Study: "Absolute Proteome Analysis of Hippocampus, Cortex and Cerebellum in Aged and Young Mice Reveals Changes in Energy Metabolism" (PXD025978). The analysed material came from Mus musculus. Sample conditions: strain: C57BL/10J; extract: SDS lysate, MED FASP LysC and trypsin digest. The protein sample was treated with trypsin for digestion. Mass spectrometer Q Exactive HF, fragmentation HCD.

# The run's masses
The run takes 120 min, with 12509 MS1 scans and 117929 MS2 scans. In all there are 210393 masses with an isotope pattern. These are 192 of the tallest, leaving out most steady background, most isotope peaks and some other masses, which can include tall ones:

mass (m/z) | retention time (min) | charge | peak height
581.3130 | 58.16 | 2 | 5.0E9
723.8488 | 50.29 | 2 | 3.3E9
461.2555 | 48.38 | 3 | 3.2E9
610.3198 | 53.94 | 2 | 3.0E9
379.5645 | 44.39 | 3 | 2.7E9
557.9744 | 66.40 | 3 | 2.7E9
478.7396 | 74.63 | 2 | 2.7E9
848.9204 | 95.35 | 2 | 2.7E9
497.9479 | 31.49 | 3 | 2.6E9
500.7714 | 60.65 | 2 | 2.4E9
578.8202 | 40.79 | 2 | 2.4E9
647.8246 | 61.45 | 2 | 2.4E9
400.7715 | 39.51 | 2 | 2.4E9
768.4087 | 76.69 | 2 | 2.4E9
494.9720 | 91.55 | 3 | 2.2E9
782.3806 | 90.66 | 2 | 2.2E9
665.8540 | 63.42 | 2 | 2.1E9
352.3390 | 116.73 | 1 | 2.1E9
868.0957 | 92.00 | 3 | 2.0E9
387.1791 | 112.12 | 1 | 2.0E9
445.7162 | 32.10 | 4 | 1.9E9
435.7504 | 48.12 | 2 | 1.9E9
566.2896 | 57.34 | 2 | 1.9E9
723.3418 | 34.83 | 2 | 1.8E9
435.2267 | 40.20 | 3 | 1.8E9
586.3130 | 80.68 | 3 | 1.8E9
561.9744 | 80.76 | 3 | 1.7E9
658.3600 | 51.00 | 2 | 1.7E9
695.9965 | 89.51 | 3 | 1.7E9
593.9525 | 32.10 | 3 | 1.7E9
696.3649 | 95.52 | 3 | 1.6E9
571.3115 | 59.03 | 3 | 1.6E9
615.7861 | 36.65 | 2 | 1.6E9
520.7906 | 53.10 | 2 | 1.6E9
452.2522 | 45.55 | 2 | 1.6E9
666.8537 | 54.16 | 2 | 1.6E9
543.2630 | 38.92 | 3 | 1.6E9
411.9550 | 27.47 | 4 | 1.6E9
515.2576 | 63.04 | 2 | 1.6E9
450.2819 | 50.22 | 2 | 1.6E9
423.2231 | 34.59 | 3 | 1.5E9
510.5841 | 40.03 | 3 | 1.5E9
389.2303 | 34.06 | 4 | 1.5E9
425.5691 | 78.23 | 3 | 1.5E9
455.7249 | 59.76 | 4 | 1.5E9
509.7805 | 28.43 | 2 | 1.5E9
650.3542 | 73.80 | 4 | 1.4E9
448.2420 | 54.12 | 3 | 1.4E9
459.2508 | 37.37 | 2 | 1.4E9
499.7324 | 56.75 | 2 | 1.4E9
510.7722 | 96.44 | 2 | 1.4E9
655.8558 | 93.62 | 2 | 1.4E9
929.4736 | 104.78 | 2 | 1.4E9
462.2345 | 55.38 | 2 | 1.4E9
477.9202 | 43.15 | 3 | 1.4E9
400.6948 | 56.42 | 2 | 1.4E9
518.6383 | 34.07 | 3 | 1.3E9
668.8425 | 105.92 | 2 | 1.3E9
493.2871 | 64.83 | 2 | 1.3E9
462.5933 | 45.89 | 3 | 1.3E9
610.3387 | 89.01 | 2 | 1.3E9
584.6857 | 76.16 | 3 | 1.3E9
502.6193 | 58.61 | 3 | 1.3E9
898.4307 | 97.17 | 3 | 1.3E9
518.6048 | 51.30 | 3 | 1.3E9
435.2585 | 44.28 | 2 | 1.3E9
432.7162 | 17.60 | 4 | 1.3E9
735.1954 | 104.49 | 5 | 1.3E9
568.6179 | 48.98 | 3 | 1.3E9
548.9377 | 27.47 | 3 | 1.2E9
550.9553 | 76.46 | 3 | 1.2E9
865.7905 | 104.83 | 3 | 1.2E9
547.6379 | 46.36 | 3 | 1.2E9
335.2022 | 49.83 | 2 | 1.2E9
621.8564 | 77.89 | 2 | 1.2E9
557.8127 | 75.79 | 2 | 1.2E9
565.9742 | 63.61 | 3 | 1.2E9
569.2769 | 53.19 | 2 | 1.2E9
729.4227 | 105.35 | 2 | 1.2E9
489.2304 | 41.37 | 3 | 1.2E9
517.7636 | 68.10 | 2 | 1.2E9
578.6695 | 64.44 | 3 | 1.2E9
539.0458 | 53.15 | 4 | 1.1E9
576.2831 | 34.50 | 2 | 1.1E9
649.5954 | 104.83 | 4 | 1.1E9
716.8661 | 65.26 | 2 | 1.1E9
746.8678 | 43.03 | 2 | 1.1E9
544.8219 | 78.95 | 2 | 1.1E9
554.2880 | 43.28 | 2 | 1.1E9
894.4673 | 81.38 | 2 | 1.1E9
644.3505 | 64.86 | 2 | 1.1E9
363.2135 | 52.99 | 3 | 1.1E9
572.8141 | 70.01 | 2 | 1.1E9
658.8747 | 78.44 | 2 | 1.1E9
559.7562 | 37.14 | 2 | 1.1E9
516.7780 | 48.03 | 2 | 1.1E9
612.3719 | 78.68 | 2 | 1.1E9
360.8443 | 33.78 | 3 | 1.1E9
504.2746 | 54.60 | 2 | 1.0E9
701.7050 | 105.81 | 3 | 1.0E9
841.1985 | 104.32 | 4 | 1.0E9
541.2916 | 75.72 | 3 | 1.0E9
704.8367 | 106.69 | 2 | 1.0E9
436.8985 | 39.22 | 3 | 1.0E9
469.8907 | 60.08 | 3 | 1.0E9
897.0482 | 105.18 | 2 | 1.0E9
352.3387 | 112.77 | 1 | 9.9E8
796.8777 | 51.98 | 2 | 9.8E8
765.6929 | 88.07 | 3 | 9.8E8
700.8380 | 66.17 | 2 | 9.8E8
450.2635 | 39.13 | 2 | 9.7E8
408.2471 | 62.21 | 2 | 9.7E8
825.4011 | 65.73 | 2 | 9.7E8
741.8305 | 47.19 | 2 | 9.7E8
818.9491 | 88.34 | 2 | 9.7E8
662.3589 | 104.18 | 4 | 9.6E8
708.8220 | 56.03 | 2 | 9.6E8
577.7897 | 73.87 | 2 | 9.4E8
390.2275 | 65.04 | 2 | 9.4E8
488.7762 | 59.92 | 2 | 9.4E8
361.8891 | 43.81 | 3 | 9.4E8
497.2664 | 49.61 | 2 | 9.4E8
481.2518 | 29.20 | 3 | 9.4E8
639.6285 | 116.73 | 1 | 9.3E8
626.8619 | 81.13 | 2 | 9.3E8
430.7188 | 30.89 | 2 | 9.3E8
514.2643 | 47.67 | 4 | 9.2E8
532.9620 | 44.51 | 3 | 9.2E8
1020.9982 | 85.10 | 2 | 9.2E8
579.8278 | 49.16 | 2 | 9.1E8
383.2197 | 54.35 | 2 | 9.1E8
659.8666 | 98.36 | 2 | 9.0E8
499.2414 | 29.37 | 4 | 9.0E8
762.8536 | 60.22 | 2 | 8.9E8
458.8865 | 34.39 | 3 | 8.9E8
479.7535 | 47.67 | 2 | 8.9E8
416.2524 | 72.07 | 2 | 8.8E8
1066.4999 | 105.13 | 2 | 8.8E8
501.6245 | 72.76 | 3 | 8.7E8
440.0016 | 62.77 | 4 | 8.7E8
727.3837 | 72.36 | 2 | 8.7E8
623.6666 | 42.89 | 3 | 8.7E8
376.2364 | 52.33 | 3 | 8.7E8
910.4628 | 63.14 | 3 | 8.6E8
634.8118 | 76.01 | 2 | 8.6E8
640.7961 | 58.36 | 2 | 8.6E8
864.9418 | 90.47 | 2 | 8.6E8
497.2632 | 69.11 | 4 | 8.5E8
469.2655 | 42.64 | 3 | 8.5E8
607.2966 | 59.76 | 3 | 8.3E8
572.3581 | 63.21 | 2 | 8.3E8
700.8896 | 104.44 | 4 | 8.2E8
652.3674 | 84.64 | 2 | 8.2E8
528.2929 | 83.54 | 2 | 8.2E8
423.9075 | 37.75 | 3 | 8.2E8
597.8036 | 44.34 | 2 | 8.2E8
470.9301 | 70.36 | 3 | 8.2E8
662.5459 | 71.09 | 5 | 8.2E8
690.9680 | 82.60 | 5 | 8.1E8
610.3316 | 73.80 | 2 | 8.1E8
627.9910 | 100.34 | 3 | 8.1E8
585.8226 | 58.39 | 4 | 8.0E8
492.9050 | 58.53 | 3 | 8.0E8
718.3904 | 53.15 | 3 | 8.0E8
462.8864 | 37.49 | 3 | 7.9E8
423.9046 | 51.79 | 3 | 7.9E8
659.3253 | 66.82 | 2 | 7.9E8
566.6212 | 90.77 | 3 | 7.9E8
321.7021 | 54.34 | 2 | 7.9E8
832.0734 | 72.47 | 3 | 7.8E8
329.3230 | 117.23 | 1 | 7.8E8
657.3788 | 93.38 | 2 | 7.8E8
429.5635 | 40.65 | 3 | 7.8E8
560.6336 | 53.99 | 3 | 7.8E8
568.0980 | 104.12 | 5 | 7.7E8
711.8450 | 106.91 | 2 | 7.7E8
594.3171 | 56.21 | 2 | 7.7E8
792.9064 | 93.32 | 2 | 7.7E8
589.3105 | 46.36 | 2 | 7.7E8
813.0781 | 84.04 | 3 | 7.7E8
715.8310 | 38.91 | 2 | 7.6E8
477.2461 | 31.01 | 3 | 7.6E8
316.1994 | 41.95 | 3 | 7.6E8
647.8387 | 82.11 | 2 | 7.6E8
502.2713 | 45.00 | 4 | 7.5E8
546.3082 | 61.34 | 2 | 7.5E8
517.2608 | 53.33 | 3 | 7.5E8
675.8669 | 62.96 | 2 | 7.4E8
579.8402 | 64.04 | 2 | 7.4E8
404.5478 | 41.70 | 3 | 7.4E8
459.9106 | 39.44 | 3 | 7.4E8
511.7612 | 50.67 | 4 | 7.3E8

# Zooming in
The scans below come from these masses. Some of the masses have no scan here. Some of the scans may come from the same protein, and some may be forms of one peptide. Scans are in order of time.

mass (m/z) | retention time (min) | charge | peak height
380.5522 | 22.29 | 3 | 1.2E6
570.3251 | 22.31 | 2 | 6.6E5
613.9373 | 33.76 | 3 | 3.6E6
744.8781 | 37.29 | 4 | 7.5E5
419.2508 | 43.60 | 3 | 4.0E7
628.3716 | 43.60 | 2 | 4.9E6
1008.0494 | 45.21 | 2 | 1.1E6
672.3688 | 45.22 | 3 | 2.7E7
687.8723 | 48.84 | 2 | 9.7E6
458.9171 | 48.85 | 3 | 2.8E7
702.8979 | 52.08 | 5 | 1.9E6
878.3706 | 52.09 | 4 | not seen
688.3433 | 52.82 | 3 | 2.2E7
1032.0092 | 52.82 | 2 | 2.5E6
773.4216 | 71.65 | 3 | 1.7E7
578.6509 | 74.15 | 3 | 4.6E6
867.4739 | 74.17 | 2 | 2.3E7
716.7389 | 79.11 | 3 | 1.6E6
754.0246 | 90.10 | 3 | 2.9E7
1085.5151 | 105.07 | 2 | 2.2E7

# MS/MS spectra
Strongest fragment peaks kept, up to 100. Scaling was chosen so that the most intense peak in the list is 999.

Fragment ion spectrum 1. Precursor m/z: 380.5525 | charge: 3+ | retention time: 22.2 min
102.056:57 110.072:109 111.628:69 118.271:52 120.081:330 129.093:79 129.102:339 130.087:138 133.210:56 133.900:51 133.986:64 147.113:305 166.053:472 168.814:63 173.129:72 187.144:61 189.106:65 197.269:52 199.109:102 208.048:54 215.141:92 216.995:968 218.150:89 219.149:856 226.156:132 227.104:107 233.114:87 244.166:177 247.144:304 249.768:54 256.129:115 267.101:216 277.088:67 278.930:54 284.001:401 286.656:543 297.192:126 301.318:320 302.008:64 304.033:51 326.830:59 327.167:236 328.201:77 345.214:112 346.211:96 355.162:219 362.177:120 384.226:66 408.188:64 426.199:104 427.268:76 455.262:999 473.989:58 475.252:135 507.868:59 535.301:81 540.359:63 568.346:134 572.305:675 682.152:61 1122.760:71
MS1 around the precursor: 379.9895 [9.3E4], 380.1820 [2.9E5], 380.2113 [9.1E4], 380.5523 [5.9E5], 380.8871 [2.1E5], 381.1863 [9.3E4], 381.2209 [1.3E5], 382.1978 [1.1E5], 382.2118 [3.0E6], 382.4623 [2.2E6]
Annotation: 147.11: y1 +K; 218.15: y2 +A; 346.21: y3 +Q; 475.25: y4 +E; 572.31: y5 +P; 286.66: y5²⁺; 226.16: b2 +KP; 384.23: b4 +SA; 455.26: b5 +A; 568.35: b6 +L; 129.10: y1-H2O; 130.09: y1-NH3; 328.20: y3-H2O; 427.27: a5; 256.13: int(PSA); 327.17: int(PSAA); 355.16: int(PEQ); 426.20: int(PEQA); 102.06: imm E
Sequence: KPSAALPEQAK (99%)
Protein: Protein piccolo (Pclo, Q9QYX7)

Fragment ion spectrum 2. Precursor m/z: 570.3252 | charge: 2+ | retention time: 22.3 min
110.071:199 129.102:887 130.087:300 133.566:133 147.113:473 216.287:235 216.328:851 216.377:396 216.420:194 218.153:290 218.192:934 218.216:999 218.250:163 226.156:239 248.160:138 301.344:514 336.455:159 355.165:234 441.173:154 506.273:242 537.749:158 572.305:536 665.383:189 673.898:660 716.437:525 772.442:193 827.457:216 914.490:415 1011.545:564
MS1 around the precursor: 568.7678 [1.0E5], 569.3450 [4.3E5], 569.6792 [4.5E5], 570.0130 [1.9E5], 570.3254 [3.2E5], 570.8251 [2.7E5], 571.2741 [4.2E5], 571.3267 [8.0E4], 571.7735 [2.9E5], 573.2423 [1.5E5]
The same neutral mass as scan 1, in a different charge state and at about the same time. Shared peaks include scan 1's b2, y1, y2 and y5.
Annotation: 147.11: y1 +K; 218.15: y2 +A; 572.31: y5 +PEQ; 827.46: y8 +AAL; 914.49: y9 +S; 1011.55: y10 +P; 506.27: y10²⁺; 226.16: b2 +KP; 129.10: y1-H2O; 130.09: y1-NH3
Sequence: KPSAALPEQAK (99%)
Protein: Protein piccolo (Pclo, Q9QYX7)

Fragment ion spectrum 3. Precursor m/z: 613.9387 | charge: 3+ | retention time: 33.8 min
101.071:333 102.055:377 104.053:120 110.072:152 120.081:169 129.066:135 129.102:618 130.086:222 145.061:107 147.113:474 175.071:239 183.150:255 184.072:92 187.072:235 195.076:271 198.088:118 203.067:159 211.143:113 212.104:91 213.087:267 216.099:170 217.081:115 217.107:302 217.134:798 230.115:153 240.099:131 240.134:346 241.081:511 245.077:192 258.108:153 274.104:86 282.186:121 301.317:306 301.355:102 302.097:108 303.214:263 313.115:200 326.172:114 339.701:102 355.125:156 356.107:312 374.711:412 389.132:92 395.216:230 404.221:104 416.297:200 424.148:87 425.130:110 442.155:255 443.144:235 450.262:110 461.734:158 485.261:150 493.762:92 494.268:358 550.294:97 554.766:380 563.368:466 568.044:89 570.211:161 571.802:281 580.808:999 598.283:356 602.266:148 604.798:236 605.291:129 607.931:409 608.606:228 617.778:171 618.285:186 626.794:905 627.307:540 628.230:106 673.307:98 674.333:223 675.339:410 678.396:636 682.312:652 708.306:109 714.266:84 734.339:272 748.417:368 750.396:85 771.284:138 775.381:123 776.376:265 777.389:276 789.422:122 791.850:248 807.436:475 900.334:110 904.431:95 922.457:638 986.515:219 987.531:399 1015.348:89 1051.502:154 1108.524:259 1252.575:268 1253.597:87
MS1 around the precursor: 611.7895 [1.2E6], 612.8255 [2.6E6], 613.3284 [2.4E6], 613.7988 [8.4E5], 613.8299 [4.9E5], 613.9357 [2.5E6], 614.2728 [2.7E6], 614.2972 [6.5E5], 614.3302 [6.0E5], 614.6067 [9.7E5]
Annotation: 147.11: y1 +K; 303.21: y2 +R; 416.30: y3 +I; 563.37: y4 +F; 282.19: y4²⁺; 678.40: y5 +D; 339.70: y5²⁺; 807.44: y6 +E; 404.22: y6²⁺; 922.46: y7 +D; 461.73: y7²⁺; 1051.50: y8 +E; 1108.52: y9 +G; 554.77: y9²⁺; 598.28: y10²⁺ +S; 1252.58: y11 +G; 626.79: y11²⁺; 734.34: y13²⁺ +SQ; 791.85: y14²⁺ +D; 258.11: b2 +QE; 129.10: y1-H2O; 130.09: y1-NH3; 789.42: y6-H2O; 395.22: y6-H2O²⁺; 618.29: y11-NH3²⁺; 682.31: y12-NH3²⁺; 240.10: b2-H2O; 241.08: b2-NH3; 355.13: b3-H2O; 356.11: b3-NH3; 442.16: b4-H2O; 443.14: b4-NH3; 570.21: b5-H2O; 714.27: b7-H2O; 771.28: b8-H2O; 900.33: b9-H2O; 1015.35: b10-H2O; 101.07: a1; 230.12: a2; 607.93: precursor-H2O³⁺; 145.06: int(GS); 175.07: int(DS-CO); 187.07: int(GE); 198.09: int(SQ-H2O); 203.07: int(DS); 216.10: int(SQ); 217.08: int(ED-CO); 245.08: int(ED); 274.10: int(SGE); 302.10: int(GED); 389.13: int(SGED); 102.06: imm E; 120.08: imm F
Sequence: QEDSQGSGEDEDFIRK (99%)
Protein: Protein piccolo (Pclo, Q9QYX7)

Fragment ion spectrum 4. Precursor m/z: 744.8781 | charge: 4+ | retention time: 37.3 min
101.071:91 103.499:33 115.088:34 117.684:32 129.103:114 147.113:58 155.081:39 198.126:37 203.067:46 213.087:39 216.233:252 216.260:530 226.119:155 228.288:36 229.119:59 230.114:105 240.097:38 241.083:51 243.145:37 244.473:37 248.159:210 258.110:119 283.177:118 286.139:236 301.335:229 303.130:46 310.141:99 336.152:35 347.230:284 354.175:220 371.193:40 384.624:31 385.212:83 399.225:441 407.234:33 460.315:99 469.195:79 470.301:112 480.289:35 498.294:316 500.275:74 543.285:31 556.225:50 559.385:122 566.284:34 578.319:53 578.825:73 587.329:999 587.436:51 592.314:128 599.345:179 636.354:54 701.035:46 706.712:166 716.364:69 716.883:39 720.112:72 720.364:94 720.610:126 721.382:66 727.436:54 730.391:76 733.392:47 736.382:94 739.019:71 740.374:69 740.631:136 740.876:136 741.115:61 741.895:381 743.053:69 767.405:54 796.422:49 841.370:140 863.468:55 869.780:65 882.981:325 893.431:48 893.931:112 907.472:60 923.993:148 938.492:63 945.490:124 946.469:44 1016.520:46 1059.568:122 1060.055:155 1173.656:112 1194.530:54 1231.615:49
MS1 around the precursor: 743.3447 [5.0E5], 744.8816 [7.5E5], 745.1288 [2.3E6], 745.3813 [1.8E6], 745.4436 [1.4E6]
Annotation: 147.11: y1 +K; 347.23: y3 +LS; 863.47: y8; 1173.66: y11 +PGR; 587.33: y11²⁺; 741.90: y14²⁺ +PPD; 882.98: y17²⁺ +PGK; 1059.57: y20²⁺ +PQQ; 706.71: y20³⁺; 730.39: y21³⁺ +A; 258.11: b2 +QE; 371.19: b3 +L; 129.10: y1-H2O; 578.32: y11-H2O²⁺; 938.49: y18-NH3²⁺; 240.10: b2-H2O; 241.08: b2-NH3; 469.20: b4-NH3; 556.23: b5-NH3; 841.37: b8-H2O; 1194.53: b11-H2O; 893.43: b17-H2O²⁺; 101.07: a1; 230.11: a2; 740.37: precursor-H2O⁴⁺; 283.18: int(PGK); 303.13: int(SSQ); 310.14: int(PPD); 592.31: int(PGKPPD); 578.83: y11-H2O²⁺ iso1; 740.63: precursor-H2O⁴⁺ iso1; 740.88: precursor-H2O⁴⁺ iso2
Sequence: QELDSSQAPQQPGKPPDPGRPPQHGLSK (90%)
Protein: Protein piccolo (Pclo, Q9QYX7)

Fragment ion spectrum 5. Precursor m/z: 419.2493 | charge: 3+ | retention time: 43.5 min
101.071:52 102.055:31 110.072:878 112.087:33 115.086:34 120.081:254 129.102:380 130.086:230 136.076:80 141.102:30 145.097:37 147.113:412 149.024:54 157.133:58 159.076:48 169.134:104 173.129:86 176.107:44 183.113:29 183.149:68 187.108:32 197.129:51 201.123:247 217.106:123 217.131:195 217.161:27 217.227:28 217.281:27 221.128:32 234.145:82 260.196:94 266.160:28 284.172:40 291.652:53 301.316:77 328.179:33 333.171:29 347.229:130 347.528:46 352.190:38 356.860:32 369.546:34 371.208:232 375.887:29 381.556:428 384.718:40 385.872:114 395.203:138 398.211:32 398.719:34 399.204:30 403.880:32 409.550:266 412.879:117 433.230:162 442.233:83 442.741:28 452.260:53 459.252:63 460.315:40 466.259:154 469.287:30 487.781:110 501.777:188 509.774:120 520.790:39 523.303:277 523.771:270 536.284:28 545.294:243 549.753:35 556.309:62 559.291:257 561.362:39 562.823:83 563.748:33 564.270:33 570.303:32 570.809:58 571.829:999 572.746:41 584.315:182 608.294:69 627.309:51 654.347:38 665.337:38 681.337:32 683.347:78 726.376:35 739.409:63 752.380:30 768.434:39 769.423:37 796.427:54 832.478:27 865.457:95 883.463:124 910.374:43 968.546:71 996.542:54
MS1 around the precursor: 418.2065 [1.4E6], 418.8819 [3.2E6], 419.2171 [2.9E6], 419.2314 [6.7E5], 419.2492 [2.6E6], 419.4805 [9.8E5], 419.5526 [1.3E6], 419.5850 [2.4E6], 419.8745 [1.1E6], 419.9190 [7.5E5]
Annotation: 147.11: y1 +K; 260.20: y2 +L; 347.23: y3 +S; 460.32: y4 +I; 561.36: y5 +T; 832.48: y8 +SPS; 523.30: y10²⁺ +GR; 571.83: y11²⁺ +P; 381.56: y11³⁺; 796.43: b8; 398.72: b8²⁺; 996.54: b10 +IS; 129.10: y1-H2O; 130.09: y1-NH3; 562.82: y11-H2O²⁺; 183.15: a2; 768.43: a8; 968.55: a10; 398.21: int(PGRS); 112.09: imm R-NH3
Sequence: LPGRSPSTISLK (99%)
Protein: Protein piccolo (Pclo, Q9QYX7)

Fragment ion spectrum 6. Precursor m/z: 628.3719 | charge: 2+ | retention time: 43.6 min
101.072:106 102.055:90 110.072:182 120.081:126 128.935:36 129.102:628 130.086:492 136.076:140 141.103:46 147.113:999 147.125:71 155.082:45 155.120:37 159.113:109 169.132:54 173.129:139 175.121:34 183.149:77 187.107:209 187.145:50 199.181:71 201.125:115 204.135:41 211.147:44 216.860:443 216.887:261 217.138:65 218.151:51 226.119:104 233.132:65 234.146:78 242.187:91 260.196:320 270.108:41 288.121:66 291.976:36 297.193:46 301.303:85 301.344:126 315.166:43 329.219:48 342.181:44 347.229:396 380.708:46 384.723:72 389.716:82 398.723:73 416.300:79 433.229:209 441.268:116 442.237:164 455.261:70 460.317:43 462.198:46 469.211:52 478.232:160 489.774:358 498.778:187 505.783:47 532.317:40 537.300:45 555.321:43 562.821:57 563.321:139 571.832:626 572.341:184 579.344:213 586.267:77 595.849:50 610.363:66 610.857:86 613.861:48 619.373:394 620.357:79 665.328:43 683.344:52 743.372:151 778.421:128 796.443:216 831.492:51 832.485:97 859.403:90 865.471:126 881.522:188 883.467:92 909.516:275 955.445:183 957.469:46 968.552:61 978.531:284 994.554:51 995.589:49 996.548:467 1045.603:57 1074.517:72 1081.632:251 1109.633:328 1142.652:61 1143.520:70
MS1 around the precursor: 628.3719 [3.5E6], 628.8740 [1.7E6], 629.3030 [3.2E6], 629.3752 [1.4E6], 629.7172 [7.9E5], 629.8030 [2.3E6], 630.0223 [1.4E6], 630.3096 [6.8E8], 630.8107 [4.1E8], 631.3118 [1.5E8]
Same neutral mass as scan 5, in a different charge state and at about the same time. Recurring here: scan 5's b8²⁺, b10, y1, y2, y3, y4, y8 and y11²⁺.
Annotation: 147.11: y1 +K; 260.20: y2 +L; 347.23: y3 +S; 460.32: y4 +I; 832.49: y8; 1045.60: y10 +GR; 1142.65: y11 +P; 571.83: y11²⁺; 211.15: b2 +LP; 796.44: b8; 398.72: b8²⁺; 909.52: b9 +I; 455.26: b9²⁺; 996.55: b10 +S; 498.78: b10²⁺; 1109.63: b11 +L; 555.32: b11²⁺; 129.10: y1-H2O; 130.09: y1-NH3; 242.19: y2-H2O; 329.22: y3-H2O; 562.82: y11-H2O²⁺; 563.32: y11-NH3²⁺; 778.42: b8-H2O; 389.72: b8-H2O²⁺; 978.53: b10-H2O; 489.77: b10-H2O²⁺; 183.15: a2; 881.52: a9; 968.55: a10; 1081.63: a11; 619.37: precursor-H2O²⁺; 155.08: int(PG); 173.13: int(IS-CO); 201.13: int(IS)
Sequence: LPGRSPSTISLK (99%)
Protein: Protein piccolo (Pclo, Q9QYX7)

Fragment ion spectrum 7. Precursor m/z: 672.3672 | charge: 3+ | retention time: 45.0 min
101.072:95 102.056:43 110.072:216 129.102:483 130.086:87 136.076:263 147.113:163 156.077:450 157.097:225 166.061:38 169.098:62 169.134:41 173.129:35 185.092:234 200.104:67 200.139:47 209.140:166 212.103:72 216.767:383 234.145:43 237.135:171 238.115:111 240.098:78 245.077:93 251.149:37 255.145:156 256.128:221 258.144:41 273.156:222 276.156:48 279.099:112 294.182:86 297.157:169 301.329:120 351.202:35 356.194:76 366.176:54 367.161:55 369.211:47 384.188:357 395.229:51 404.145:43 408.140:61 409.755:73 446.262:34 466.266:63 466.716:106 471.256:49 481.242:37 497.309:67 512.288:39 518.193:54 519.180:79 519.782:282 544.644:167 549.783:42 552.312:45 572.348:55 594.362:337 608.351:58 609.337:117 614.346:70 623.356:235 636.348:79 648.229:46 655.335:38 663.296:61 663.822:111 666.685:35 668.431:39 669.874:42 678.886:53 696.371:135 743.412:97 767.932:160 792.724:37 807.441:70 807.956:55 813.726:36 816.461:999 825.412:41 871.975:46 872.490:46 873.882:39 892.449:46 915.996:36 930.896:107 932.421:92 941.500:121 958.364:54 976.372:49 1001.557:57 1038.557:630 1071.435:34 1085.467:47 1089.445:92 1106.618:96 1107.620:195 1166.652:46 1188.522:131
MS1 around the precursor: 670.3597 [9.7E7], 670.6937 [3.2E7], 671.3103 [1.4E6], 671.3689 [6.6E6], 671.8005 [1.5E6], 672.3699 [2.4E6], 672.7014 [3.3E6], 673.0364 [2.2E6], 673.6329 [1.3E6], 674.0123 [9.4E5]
Annotation: 147.11: y1 +K; 276.16: y2 +E; 446.26: y4 +GL; 941.50: y9; 471.26: y9²⁺; 1038.56: y10 +P; 519.78: y10²⁺; 1166.65: y11 +K; 669.87: y13²⁺ +TA; 767.93: y15²⁺ +PV; 816.46: y16²⁺ +P; 185.09: b2 +SP; 256.13: b3 +A; 384.19: b4 +Q; 481.24: b5 +P; 129.10: y1-H2O; 130.09: y1-NH3; 258.14: y2-H2O; 871.98: y17-NH3²⁺; 238.12: b3-H2O; 366.18: b4-H2O; 367.16: b4-NH3; 157.10: a2; 356.19: a4; 666.69: precursor-NH3³⁺; 294.18: int(PPV); 297.16: int(PAQ); 369.21: int(PVTA); 395.23: int(PPVT); 466.27: int(PPVTA); 497.31: int(PVTAK); 594.36: int(PPVTAK); 101.07: imm Q; 102.06: imm E
Sequence: SPAQPPVTAKPPAQQAGLEK (99%)
Protein: Protein piccolo (Pclo, Q9QYX7)

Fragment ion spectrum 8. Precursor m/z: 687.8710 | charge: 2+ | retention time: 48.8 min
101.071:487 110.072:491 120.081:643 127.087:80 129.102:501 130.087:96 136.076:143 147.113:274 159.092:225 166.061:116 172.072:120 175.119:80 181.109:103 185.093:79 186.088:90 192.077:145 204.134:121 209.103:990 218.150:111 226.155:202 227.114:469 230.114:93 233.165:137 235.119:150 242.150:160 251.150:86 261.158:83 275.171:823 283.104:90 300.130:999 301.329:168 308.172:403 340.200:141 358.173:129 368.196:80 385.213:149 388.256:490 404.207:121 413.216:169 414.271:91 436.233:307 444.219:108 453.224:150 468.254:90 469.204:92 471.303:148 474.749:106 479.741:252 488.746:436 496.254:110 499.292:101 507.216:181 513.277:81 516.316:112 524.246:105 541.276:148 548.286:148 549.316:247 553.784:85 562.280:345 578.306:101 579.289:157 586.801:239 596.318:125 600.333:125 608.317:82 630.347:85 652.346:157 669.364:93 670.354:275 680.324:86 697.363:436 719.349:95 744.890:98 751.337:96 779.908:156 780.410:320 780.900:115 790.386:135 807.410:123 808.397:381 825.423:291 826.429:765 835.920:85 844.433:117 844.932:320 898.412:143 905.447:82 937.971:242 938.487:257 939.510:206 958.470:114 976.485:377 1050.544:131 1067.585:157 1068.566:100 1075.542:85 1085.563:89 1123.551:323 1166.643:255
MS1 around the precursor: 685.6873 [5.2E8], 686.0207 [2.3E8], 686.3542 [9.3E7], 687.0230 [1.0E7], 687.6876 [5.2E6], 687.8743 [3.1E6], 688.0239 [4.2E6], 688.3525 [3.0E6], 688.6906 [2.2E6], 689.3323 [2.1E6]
Annotation: 147.11: y1 +K; 204.13: y2 +G; 414.27: y4 +PI; 600.33: y6 +EG; 826.43: y8 +PE; 939.51: y9 +I; 1067.59: y10 +Q; 1166.64: y11 +V; 652.35: y12²⁺ +H; 209.10: b2 +AH; 308.17: b3 +V; 436.23: b4 +Q; 549.32: b5 +I; 129.10: y1-H2O; 130.09: y1-NH3; 1050.54: y10-NH3; 444.22: b8-NH3²⁺; 181.11: a2; 101.07: imm Q; 110.07: imm H
Sequence: AHVQIPEEGPIGK (99%)
Protein: Protein piccolo (Pclo, Q9QYX7)

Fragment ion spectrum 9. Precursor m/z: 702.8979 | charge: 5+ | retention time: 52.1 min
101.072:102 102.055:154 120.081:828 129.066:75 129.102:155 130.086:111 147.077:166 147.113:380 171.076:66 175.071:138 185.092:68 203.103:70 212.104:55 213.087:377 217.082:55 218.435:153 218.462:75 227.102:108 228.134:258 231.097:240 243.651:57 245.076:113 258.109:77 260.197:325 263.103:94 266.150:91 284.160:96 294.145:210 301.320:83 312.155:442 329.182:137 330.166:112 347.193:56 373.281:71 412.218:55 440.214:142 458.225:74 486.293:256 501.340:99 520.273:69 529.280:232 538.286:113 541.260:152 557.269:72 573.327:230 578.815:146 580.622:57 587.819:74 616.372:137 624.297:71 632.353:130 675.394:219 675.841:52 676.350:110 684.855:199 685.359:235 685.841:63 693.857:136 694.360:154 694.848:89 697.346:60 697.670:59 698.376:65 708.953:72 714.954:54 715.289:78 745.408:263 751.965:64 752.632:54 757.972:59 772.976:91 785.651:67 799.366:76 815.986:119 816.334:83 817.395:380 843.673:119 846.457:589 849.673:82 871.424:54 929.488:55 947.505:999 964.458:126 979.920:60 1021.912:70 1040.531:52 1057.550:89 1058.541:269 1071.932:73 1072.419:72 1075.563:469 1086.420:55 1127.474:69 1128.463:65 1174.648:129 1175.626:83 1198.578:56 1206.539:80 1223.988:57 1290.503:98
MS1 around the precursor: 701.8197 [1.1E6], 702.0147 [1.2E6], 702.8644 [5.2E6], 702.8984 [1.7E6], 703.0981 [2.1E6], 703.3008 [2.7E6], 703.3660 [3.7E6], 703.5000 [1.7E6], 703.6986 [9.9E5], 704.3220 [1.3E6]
Annotation: 147.11: y1 +K; 260.20: y2 +L; 486.29: y4 +PE; 243.65: y4²⁺; 573.33: y5 +S; 817.40: y7 +DE; 964.46: y8 +F; 175.07: b2 +SS; 772.98: b20³⁺; 815.99: b21³⁺ +E; 849.67: b22³⁺ +T; 129.10: y1-H2O; 130.09: y1-NH3; 258.11: b3-H2O; 147.08: a2; 102.06: imm E; 120.08: imm F
Sequence: SSTSFDDDAGRRHSWHDEDDETFDESPELK (90%)
Protein: Protein piccolo (Pclo, Q9QYX7)
Further peaks fit a co-eluting peptide: ETVQTTEDQILK, 2+, precursor 702.86. Ions: 231.10: b2; 330.17: b3; 373.28: y3; 458.23: b4; 501.34: y4; 745.41: y6; 846.46: y7; 947.51: y8; 1075.56: y9

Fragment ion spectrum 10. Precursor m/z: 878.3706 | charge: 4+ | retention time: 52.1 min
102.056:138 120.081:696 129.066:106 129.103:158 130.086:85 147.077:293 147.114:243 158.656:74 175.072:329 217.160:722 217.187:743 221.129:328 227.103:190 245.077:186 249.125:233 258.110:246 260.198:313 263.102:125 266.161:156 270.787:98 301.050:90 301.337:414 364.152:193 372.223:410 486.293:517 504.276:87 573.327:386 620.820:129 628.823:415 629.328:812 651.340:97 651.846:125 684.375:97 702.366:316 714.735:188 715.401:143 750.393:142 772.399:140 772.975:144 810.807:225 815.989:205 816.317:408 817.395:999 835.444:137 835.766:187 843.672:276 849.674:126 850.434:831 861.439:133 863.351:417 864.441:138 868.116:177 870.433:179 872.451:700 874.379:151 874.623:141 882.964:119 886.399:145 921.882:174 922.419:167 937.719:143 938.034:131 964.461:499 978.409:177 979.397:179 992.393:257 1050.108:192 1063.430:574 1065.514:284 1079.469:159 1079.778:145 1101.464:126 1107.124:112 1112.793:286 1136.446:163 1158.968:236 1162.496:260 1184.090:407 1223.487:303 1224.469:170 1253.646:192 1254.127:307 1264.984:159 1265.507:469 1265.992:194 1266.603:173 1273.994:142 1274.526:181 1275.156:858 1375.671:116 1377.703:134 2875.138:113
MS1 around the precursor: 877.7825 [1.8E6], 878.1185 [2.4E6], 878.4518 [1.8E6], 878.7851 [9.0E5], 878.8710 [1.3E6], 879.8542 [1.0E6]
Same neutral mass as scan 9, in a different charge state and at about the same time. Recurring here: that scan's b21³⁺, b22³⁺, y1, y2, y4, y5, y7 and y8.
Annotation: 147.11: y1 +K; 260.20: y2 +L; 486.29: y4 +PE; 573.33: y5 +S; 702.37: y6 +E; 817.40: y7 +D; 964.46: y8 +F; 1065.51: y9 +T; 1050.11: y26³⁺; 1112.79: y28³⁺ +TS; 175.07: b2 +SS; 921.88: b16²⁺; 979.40: b17²⁺ +D; 1101.46: b19²⁺ +ED; 1158.97: b20²⁺ +D; 772.98: b20³⁺; 1223.49: b21²⁺ +E; 815.99: b21³⁺; 1273.99: b22²⁺ +T; 849.67: b22³⁺; 129.10: y1-H2O; 130.09: y1-NH3; 258.11: b3-H2O; 1264.98: b22-H2O²⁺; 1265.51: b22-NH3²⁺; 147.08: a2; 364.15: int(TFD); 102.06: imm E; 120.08: imm F; 816.32: b21³⁺ iso1
Sequence: SSTSFDDDAGRRHSWHDEDDETFDESPELK (90%)
Protein: Protein piccolo (Pclo, Q9QYX7)

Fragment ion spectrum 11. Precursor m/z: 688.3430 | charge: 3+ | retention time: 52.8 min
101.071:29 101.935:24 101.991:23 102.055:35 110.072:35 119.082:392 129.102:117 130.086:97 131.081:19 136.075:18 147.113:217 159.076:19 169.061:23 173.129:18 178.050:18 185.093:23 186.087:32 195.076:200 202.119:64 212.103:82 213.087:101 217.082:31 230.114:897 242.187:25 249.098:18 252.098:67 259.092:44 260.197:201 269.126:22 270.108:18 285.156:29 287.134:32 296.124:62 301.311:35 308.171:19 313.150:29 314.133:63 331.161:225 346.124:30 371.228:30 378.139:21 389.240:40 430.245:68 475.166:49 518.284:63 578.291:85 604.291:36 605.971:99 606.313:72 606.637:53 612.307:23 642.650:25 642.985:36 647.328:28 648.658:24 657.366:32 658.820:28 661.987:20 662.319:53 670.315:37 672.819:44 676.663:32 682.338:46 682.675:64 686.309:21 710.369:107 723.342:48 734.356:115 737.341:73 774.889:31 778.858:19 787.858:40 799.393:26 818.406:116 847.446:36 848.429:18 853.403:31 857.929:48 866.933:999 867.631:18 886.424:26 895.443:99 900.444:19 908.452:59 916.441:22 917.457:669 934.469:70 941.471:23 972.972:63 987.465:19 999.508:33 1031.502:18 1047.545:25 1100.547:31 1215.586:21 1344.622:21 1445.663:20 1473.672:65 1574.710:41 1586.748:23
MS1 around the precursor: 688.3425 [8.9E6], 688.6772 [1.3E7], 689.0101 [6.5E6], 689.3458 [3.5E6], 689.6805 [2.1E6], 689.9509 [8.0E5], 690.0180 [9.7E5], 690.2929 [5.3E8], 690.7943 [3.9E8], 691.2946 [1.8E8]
Annotation: 147.11: y1 +K; 260.20: y2 +I; 389.24: y3 +E; 518.28: y4 +E; 647.33: y5 +E; 734.36: y6 +S; 847.45: y7 +I; 934.47: y8 +S; 710.37: y12²⁺; 774.89: y13²⁺ +E; 818.41: y14²⁺ +S; 866.93: y15²⁺ +P; 578.29: y15³⁺; 917.46: y16²⁺ +T; 230.11: b2 +TQ; 331.16: b3 +T; 129.10: y1-H2O; 130.09: y1-NH3; 242.19: y2-H2O; 371.23: y3-H2O; 857.93: y15-H2O²⁺; 908.45: y16-H2O²⁺; 972.97: y17-NH3²⁺; 212.10: b2-H2O; 213.09: b2-NH3; 313.15: b3-H2O; 314.13: b3-NH3; 202.12: a2; 682.34: precursor-H2O³⁺; 185.09: int(PS); 217.08: int(SE); 259.09: int(EE); 346.12: int(SEE); 475.17: int(SEEE); 686.31: int(PSETRD); 101.07: imm Q; 102.06: imm E; 682.68: precursor-H2O³⁺ iso1
Sequence: TQTPSETRDISISEEEIK (99%)
Protein: Protein piccolo (Pclo, Q9QYX7)

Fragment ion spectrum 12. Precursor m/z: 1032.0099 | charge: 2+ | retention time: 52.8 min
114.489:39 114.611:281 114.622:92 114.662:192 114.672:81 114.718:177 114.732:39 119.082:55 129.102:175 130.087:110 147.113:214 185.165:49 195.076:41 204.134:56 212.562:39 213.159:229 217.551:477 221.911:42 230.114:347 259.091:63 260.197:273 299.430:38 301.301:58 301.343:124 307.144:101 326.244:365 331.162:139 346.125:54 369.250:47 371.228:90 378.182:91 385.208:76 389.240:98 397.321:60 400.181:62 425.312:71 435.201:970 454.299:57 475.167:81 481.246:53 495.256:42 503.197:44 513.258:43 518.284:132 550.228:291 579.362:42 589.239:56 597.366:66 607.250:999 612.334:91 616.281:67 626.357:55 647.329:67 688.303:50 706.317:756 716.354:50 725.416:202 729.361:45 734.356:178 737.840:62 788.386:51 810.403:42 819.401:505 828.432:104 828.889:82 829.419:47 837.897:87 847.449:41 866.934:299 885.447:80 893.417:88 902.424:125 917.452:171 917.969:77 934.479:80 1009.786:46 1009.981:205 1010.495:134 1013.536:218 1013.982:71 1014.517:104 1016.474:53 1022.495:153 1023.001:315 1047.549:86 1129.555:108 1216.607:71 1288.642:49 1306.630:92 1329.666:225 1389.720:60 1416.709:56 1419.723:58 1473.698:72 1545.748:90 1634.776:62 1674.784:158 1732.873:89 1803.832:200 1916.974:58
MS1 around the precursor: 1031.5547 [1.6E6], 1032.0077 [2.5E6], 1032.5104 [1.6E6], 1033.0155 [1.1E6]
Same neutral mass as scan 11, at another charge and at about the same time. Shared peaks include scan 11's y3, y4, y5, y6, y7, y8, y15²⁺ and y16²⁺.
Annotation: 147.11: y1 +K; 260.20: y2 +I; 389.24: y3 +E; 518.28: y4 +E; 647.33: y5 +E; 734.36: y6 +S; 847.45: y7 +I; 934.48: y8 +S; 1047.55: y9 +I; 1419.72: y12 +TRD; 1732.87: y15 +PSE; 866.93: y15²⁺; 917.45: y16²⁺ +T; 230.11: b2 +TQ; 331.16: b3 +T; 1016.47: b9; 1129.56: b10 +I; 1329.67: b12 +SI; 1416.71: b13 +S; 1545.75: b14 +E; 1674.78: b15 +E; 837.90: b15²⁺; 1803.83: b16 +E; 902.42: b16²⁺; 129.10: y1-H2O; 130.09: y1-NH3; 371.23: y3-H2O; 716.35: y6-H2O; 829.42: y7-H2O; 828.89: b15-H2O²⁺; 893.42: b16-H2O²⁺; 1023.00: precursor-H2O²⁺; 346.13: int(SEE); 475.17: int(SEEE)
Sequence: TQTPSETRDISISEEEIK (99%)
Protein: Protein piccolo (Pclo, Q9QYX7)

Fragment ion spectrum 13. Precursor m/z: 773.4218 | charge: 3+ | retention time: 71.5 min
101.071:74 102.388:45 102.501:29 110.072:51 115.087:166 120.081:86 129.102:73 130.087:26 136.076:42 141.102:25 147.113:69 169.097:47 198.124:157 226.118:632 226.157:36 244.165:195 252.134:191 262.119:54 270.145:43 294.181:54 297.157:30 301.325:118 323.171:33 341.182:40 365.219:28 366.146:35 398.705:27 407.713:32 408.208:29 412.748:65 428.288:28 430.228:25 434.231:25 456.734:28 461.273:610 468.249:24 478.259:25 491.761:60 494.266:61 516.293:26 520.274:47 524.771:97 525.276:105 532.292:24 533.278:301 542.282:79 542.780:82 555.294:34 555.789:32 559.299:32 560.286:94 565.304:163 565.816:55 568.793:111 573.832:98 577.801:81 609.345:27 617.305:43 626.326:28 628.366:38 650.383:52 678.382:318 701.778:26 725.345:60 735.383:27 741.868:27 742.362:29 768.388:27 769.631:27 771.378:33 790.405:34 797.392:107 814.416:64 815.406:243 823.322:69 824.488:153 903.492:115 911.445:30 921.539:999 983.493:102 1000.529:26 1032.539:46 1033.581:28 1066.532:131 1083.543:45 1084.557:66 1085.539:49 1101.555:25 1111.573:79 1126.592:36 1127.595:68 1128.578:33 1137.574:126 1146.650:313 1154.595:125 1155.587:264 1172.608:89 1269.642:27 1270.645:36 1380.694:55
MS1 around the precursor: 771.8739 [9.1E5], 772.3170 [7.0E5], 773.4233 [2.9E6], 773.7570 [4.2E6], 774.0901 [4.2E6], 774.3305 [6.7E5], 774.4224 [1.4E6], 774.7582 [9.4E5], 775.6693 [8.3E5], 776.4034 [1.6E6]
Annotation: 147.11: y1 +K; 244.17: y2 +P; 428.29: y4 +AL; 628.37: y6 +AE; 824.49: y8 +PV; 412.75: y8²⁺; 921.54: y9 +P; 461.27: y9²⁺; 1146.65: y11 +PQ; 573.83: y11²⁺; 609.35: y12²⁺ +A; 226.12: b2 +QP; 1000.53: b10; 1172.61: b12 +TA; 129.10: y1-H2O; 130.09: y1-NH3; 226.16: y2-H2O; 516.29: y10-H2O²⁺; 559.30: b5-H2O; 560.29: b5-NH3; 617.31: b6-NH3; 814.42: b8-H2O; 815.41: b8-NH3; 407.71: b8-H2O²⁺; 408.21: b8-NH3²⁺; 456.73: b9-NH3²⁺; 983.49: b10-NH3; 491.76: b10-H2O²⁺; 542.28: b11-H2O²⁺; 542.78: b11-NH3²⁺; 1154.60: b12-H2O; 1155.59: b12-NH3; 577.80: b12-H2O²⁺; 626.33: b13-H2O²⁺; 1380.69: b14-NH3; 101.07: a1; 198.12: a2; 141.10: int(PA-CO); 169.10: int(PA); 252.13: int(TPA-H2O); 270.15: int(TPA); 294.18: int(PPV); 297.16: int(APQ); 323.17: int(PQP); 341.18: int(PATA); 365.22: int(PPVA); 110.07: imm H
Sequence: QPTLHGPTPATAPQPPVAEALPK (99%)
Protein: Protein piccolo (Pclo, Q9QYX7)

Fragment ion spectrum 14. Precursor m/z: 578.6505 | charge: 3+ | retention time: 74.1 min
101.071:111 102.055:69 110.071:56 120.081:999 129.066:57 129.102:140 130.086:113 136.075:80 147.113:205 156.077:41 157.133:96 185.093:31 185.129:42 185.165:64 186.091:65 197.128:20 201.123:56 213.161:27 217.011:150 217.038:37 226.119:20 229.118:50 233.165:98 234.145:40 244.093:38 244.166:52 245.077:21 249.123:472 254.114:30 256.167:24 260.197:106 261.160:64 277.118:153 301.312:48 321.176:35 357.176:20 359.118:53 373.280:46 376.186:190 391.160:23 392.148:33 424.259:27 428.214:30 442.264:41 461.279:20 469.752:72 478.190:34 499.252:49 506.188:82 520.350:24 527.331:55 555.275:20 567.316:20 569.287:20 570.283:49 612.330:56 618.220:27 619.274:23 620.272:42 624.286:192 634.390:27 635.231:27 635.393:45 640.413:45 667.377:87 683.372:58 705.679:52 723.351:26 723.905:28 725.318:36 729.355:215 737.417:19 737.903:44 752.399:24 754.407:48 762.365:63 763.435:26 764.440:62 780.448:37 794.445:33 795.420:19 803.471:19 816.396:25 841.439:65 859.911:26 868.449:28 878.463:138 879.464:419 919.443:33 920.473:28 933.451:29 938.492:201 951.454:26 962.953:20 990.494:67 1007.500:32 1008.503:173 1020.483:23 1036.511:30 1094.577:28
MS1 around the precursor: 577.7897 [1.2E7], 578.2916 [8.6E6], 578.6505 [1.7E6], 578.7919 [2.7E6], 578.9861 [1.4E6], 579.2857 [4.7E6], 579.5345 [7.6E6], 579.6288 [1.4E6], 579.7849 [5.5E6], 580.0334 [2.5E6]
Annotation: 147.11: y1 +K; 244.17: y2 +P; 442.26: y4 +PT; 667.38: y6 +PQ; 754.41: y7 +S; 841.44: y8 +S; 938.49: y9 +P; 469.75: y9²⁺; 185.13: b2 +AL; 428.21: b5 +GGE; 612.33: b7 +LA; 683.37: b8 +A; 129.10: y1-H2O; 130.09: y1-NH3; 424.26: y4-H2O; 920.47: y9-H2O; 737.90: y15-H2O²⁺; 157.13: a2; 101.07: imm Q; 102.06: imm E
Sequence: ALGGELAAIPSSPQPTPK (99%)
Protein: Protein piccolo (Pclo, Q9QYX7)
Further peaks fit a co-eluting peptide: FEDENFILK, 2+, precursor 577.79. Ions: 260.20: y2; 277.12: b2; 373.28: y3; 520.35: y4; 634.39: y5; 635.23: b5; 763.44: y6; 878.46: y7; 1007.50: y8

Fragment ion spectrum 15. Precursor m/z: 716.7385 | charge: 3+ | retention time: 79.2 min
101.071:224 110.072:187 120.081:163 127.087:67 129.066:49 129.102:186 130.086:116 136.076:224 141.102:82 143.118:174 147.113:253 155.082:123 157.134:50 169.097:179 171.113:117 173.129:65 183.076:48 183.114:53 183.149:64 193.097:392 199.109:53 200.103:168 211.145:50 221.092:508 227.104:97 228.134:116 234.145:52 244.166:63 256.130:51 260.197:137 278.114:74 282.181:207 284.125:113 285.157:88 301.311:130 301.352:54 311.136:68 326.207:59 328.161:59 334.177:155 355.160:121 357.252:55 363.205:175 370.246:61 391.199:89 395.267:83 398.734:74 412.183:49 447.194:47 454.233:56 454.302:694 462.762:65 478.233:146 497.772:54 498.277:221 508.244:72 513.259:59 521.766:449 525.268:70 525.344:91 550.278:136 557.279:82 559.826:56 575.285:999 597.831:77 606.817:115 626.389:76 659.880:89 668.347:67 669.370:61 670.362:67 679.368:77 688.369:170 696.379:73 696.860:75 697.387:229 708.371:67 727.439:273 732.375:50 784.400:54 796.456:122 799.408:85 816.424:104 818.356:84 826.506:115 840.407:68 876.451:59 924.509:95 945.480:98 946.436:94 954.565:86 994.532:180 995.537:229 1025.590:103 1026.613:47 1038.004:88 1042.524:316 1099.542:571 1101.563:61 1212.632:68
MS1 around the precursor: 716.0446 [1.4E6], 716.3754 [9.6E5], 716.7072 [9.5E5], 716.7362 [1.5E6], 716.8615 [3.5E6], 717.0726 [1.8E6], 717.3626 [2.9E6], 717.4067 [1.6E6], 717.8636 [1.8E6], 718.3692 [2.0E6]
Annotation: 147.11: y1 +K; 260.20: y2 +L; 357.25: y3 +P; 454.30: y4 +P; 525.34: y5 +A; 626.39: y6 +T; 727.44: y7 +T; 826.51: y8 +V; 954.57: y9 +Q; 1025.59: y10 +A; 169.10: b2 +PA; 282.18: b3 +I; 395.27: b4 +L; 697.39: b7 +SSQ; 796.46: b8 +V; 924.51: b9 +Q; 995.54: b10 +A; 129.10: y1-H2O; 130.09: y1-NH3; 679.37: b7-H2O; 141.10: a2; 328.16: int(QAQ); 101.07: imm Q
Sequence: PAILSSQVQAQAQVTTAPPLK (99%)
Protein: Protein piccolo (Pclo, Q9QYX7)

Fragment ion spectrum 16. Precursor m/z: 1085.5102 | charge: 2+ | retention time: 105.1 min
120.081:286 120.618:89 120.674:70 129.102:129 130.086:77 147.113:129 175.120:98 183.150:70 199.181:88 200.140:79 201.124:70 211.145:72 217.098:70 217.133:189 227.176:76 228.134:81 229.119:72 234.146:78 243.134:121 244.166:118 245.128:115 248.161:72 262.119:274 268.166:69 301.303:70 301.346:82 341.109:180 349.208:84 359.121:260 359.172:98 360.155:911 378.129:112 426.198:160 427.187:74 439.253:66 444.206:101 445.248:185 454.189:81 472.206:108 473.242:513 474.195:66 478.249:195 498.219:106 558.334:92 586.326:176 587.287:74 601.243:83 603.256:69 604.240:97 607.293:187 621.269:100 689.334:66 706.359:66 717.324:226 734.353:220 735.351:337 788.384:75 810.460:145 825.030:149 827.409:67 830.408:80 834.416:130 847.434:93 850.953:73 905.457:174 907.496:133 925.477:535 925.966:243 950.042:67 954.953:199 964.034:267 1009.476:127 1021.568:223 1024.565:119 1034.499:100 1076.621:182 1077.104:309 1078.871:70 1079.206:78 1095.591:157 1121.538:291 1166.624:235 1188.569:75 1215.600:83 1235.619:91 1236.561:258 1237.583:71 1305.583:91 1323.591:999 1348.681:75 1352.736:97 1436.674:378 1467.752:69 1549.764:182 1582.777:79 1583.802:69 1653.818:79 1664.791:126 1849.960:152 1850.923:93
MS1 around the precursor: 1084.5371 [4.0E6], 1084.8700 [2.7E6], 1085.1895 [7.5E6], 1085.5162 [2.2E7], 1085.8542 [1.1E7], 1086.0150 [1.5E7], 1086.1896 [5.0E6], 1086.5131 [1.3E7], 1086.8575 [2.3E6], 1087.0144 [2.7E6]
Annotation: 147.11: y1 +K; 248.16: y2 +T; 349.21: y3 +T; 478.25: y4 +E; 607.29: y5 +E; 735.35: y6 +Q; 834.42: y7 +V; 905.46: y8 +A; 1034.50: y9 +E; 1121.54: y10 +S; 1236.56: y11 +D; 1323.59: y12 +S; 1436.67: y13 +I; 1549.76: y14 +L; 1664.79: y15 +D; 954.95: y17²⁺ +PF; 262.12: b2 +FN; 359.17: b3 +P; 621.27: b5 +FD; 734.35: b6 +L; 847.43: b7 +I; 129.10: y1-H2O; 130.09: y1-NH3; 1305.58: y12-H2O; 603.26: b5-H2O; 604.24: b5-NH3; 717.32: b6-NH3; 830.41: b7-NH3; 706.36: a6; 360.16: int(PFD); 473.24: int(PFDL); 474.20: int(NPFD); 586.33: int(PFDLI); 120.08: imm F
Sequence: FNPFDLISDSEAVQEETTK (99%)
Protein: Protein piccolo (Pclo, Q9QYX7)

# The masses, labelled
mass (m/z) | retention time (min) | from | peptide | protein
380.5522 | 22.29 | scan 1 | KPSAALPEQAK | Pclo
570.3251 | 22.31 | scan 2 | KPSAALPEQAK | Pclo
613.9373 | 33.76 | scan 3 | QEDSQGSGEDEDFIRK | Pclo
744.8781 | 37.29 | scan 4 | QELDSSQAPQQPGKPPDPGRPPQHGLSK | Pclo
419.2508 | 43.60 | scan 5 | LPGRSPSTISLK | Pclo
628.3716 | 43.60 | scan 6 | LPGRSPSTISLK | Pclo
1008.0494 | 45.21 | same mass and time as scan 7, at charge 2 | SPAQPPVTAKPPAQQAGLEK | Pclo
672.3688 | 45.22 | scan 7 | SPAQPPVTAKPPAQQAGLEK | Pclo
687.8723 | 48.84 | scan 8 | AHVQIPEEGPIGK | Pclo
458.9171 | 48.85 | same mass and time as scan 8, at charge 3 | AHVQIPEEGPIGK | Pclo
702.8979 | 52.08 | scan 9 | SSTSFDDDAGRRHSWHDEDDETFDESPELK | Pclo
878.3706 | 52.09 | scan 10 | SSTSFDDDAGRRHSWHDEDDETFDESPELK | Pclo
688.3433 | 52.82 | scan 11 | TQTPSETRDISISEEEIK | Pclo
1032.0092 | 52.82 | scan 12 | TQTPSETRDISISEEEIK | Pclo
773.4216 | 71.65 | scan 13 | QPTLHGPTPATAPQPPVAEALPK | Pclo
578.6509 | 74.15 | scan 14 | ALGGELAAIPSSPQPTPK | Pclo
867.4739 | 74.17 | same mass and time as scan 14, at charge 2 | ALGGELAAIPSSPQPTPK | Pclo
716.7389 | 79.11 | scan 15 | PAILSSQVQAQAQVTTAPPLK | Pclo
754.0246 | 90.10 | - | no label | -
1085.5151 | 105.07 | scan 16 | FNPFDLISDSEAVQEETTK | Pclo

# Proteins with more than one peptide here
- Scans 1, 2, 3, 4, 5, 6, 7, 8, 9, 10, 11, 12, 13, 14, 15 and 16: 12 peptides of Protein piccolo (Pclo, Q9QYX7). These scans cover residues 82-109, 122-133, 170-188, 299-318, 588-605, 651-673, 679-689, 719-739, 1204-1216, 1388-1405, 1478-1493 and 1550-1579 of its 5068 residues.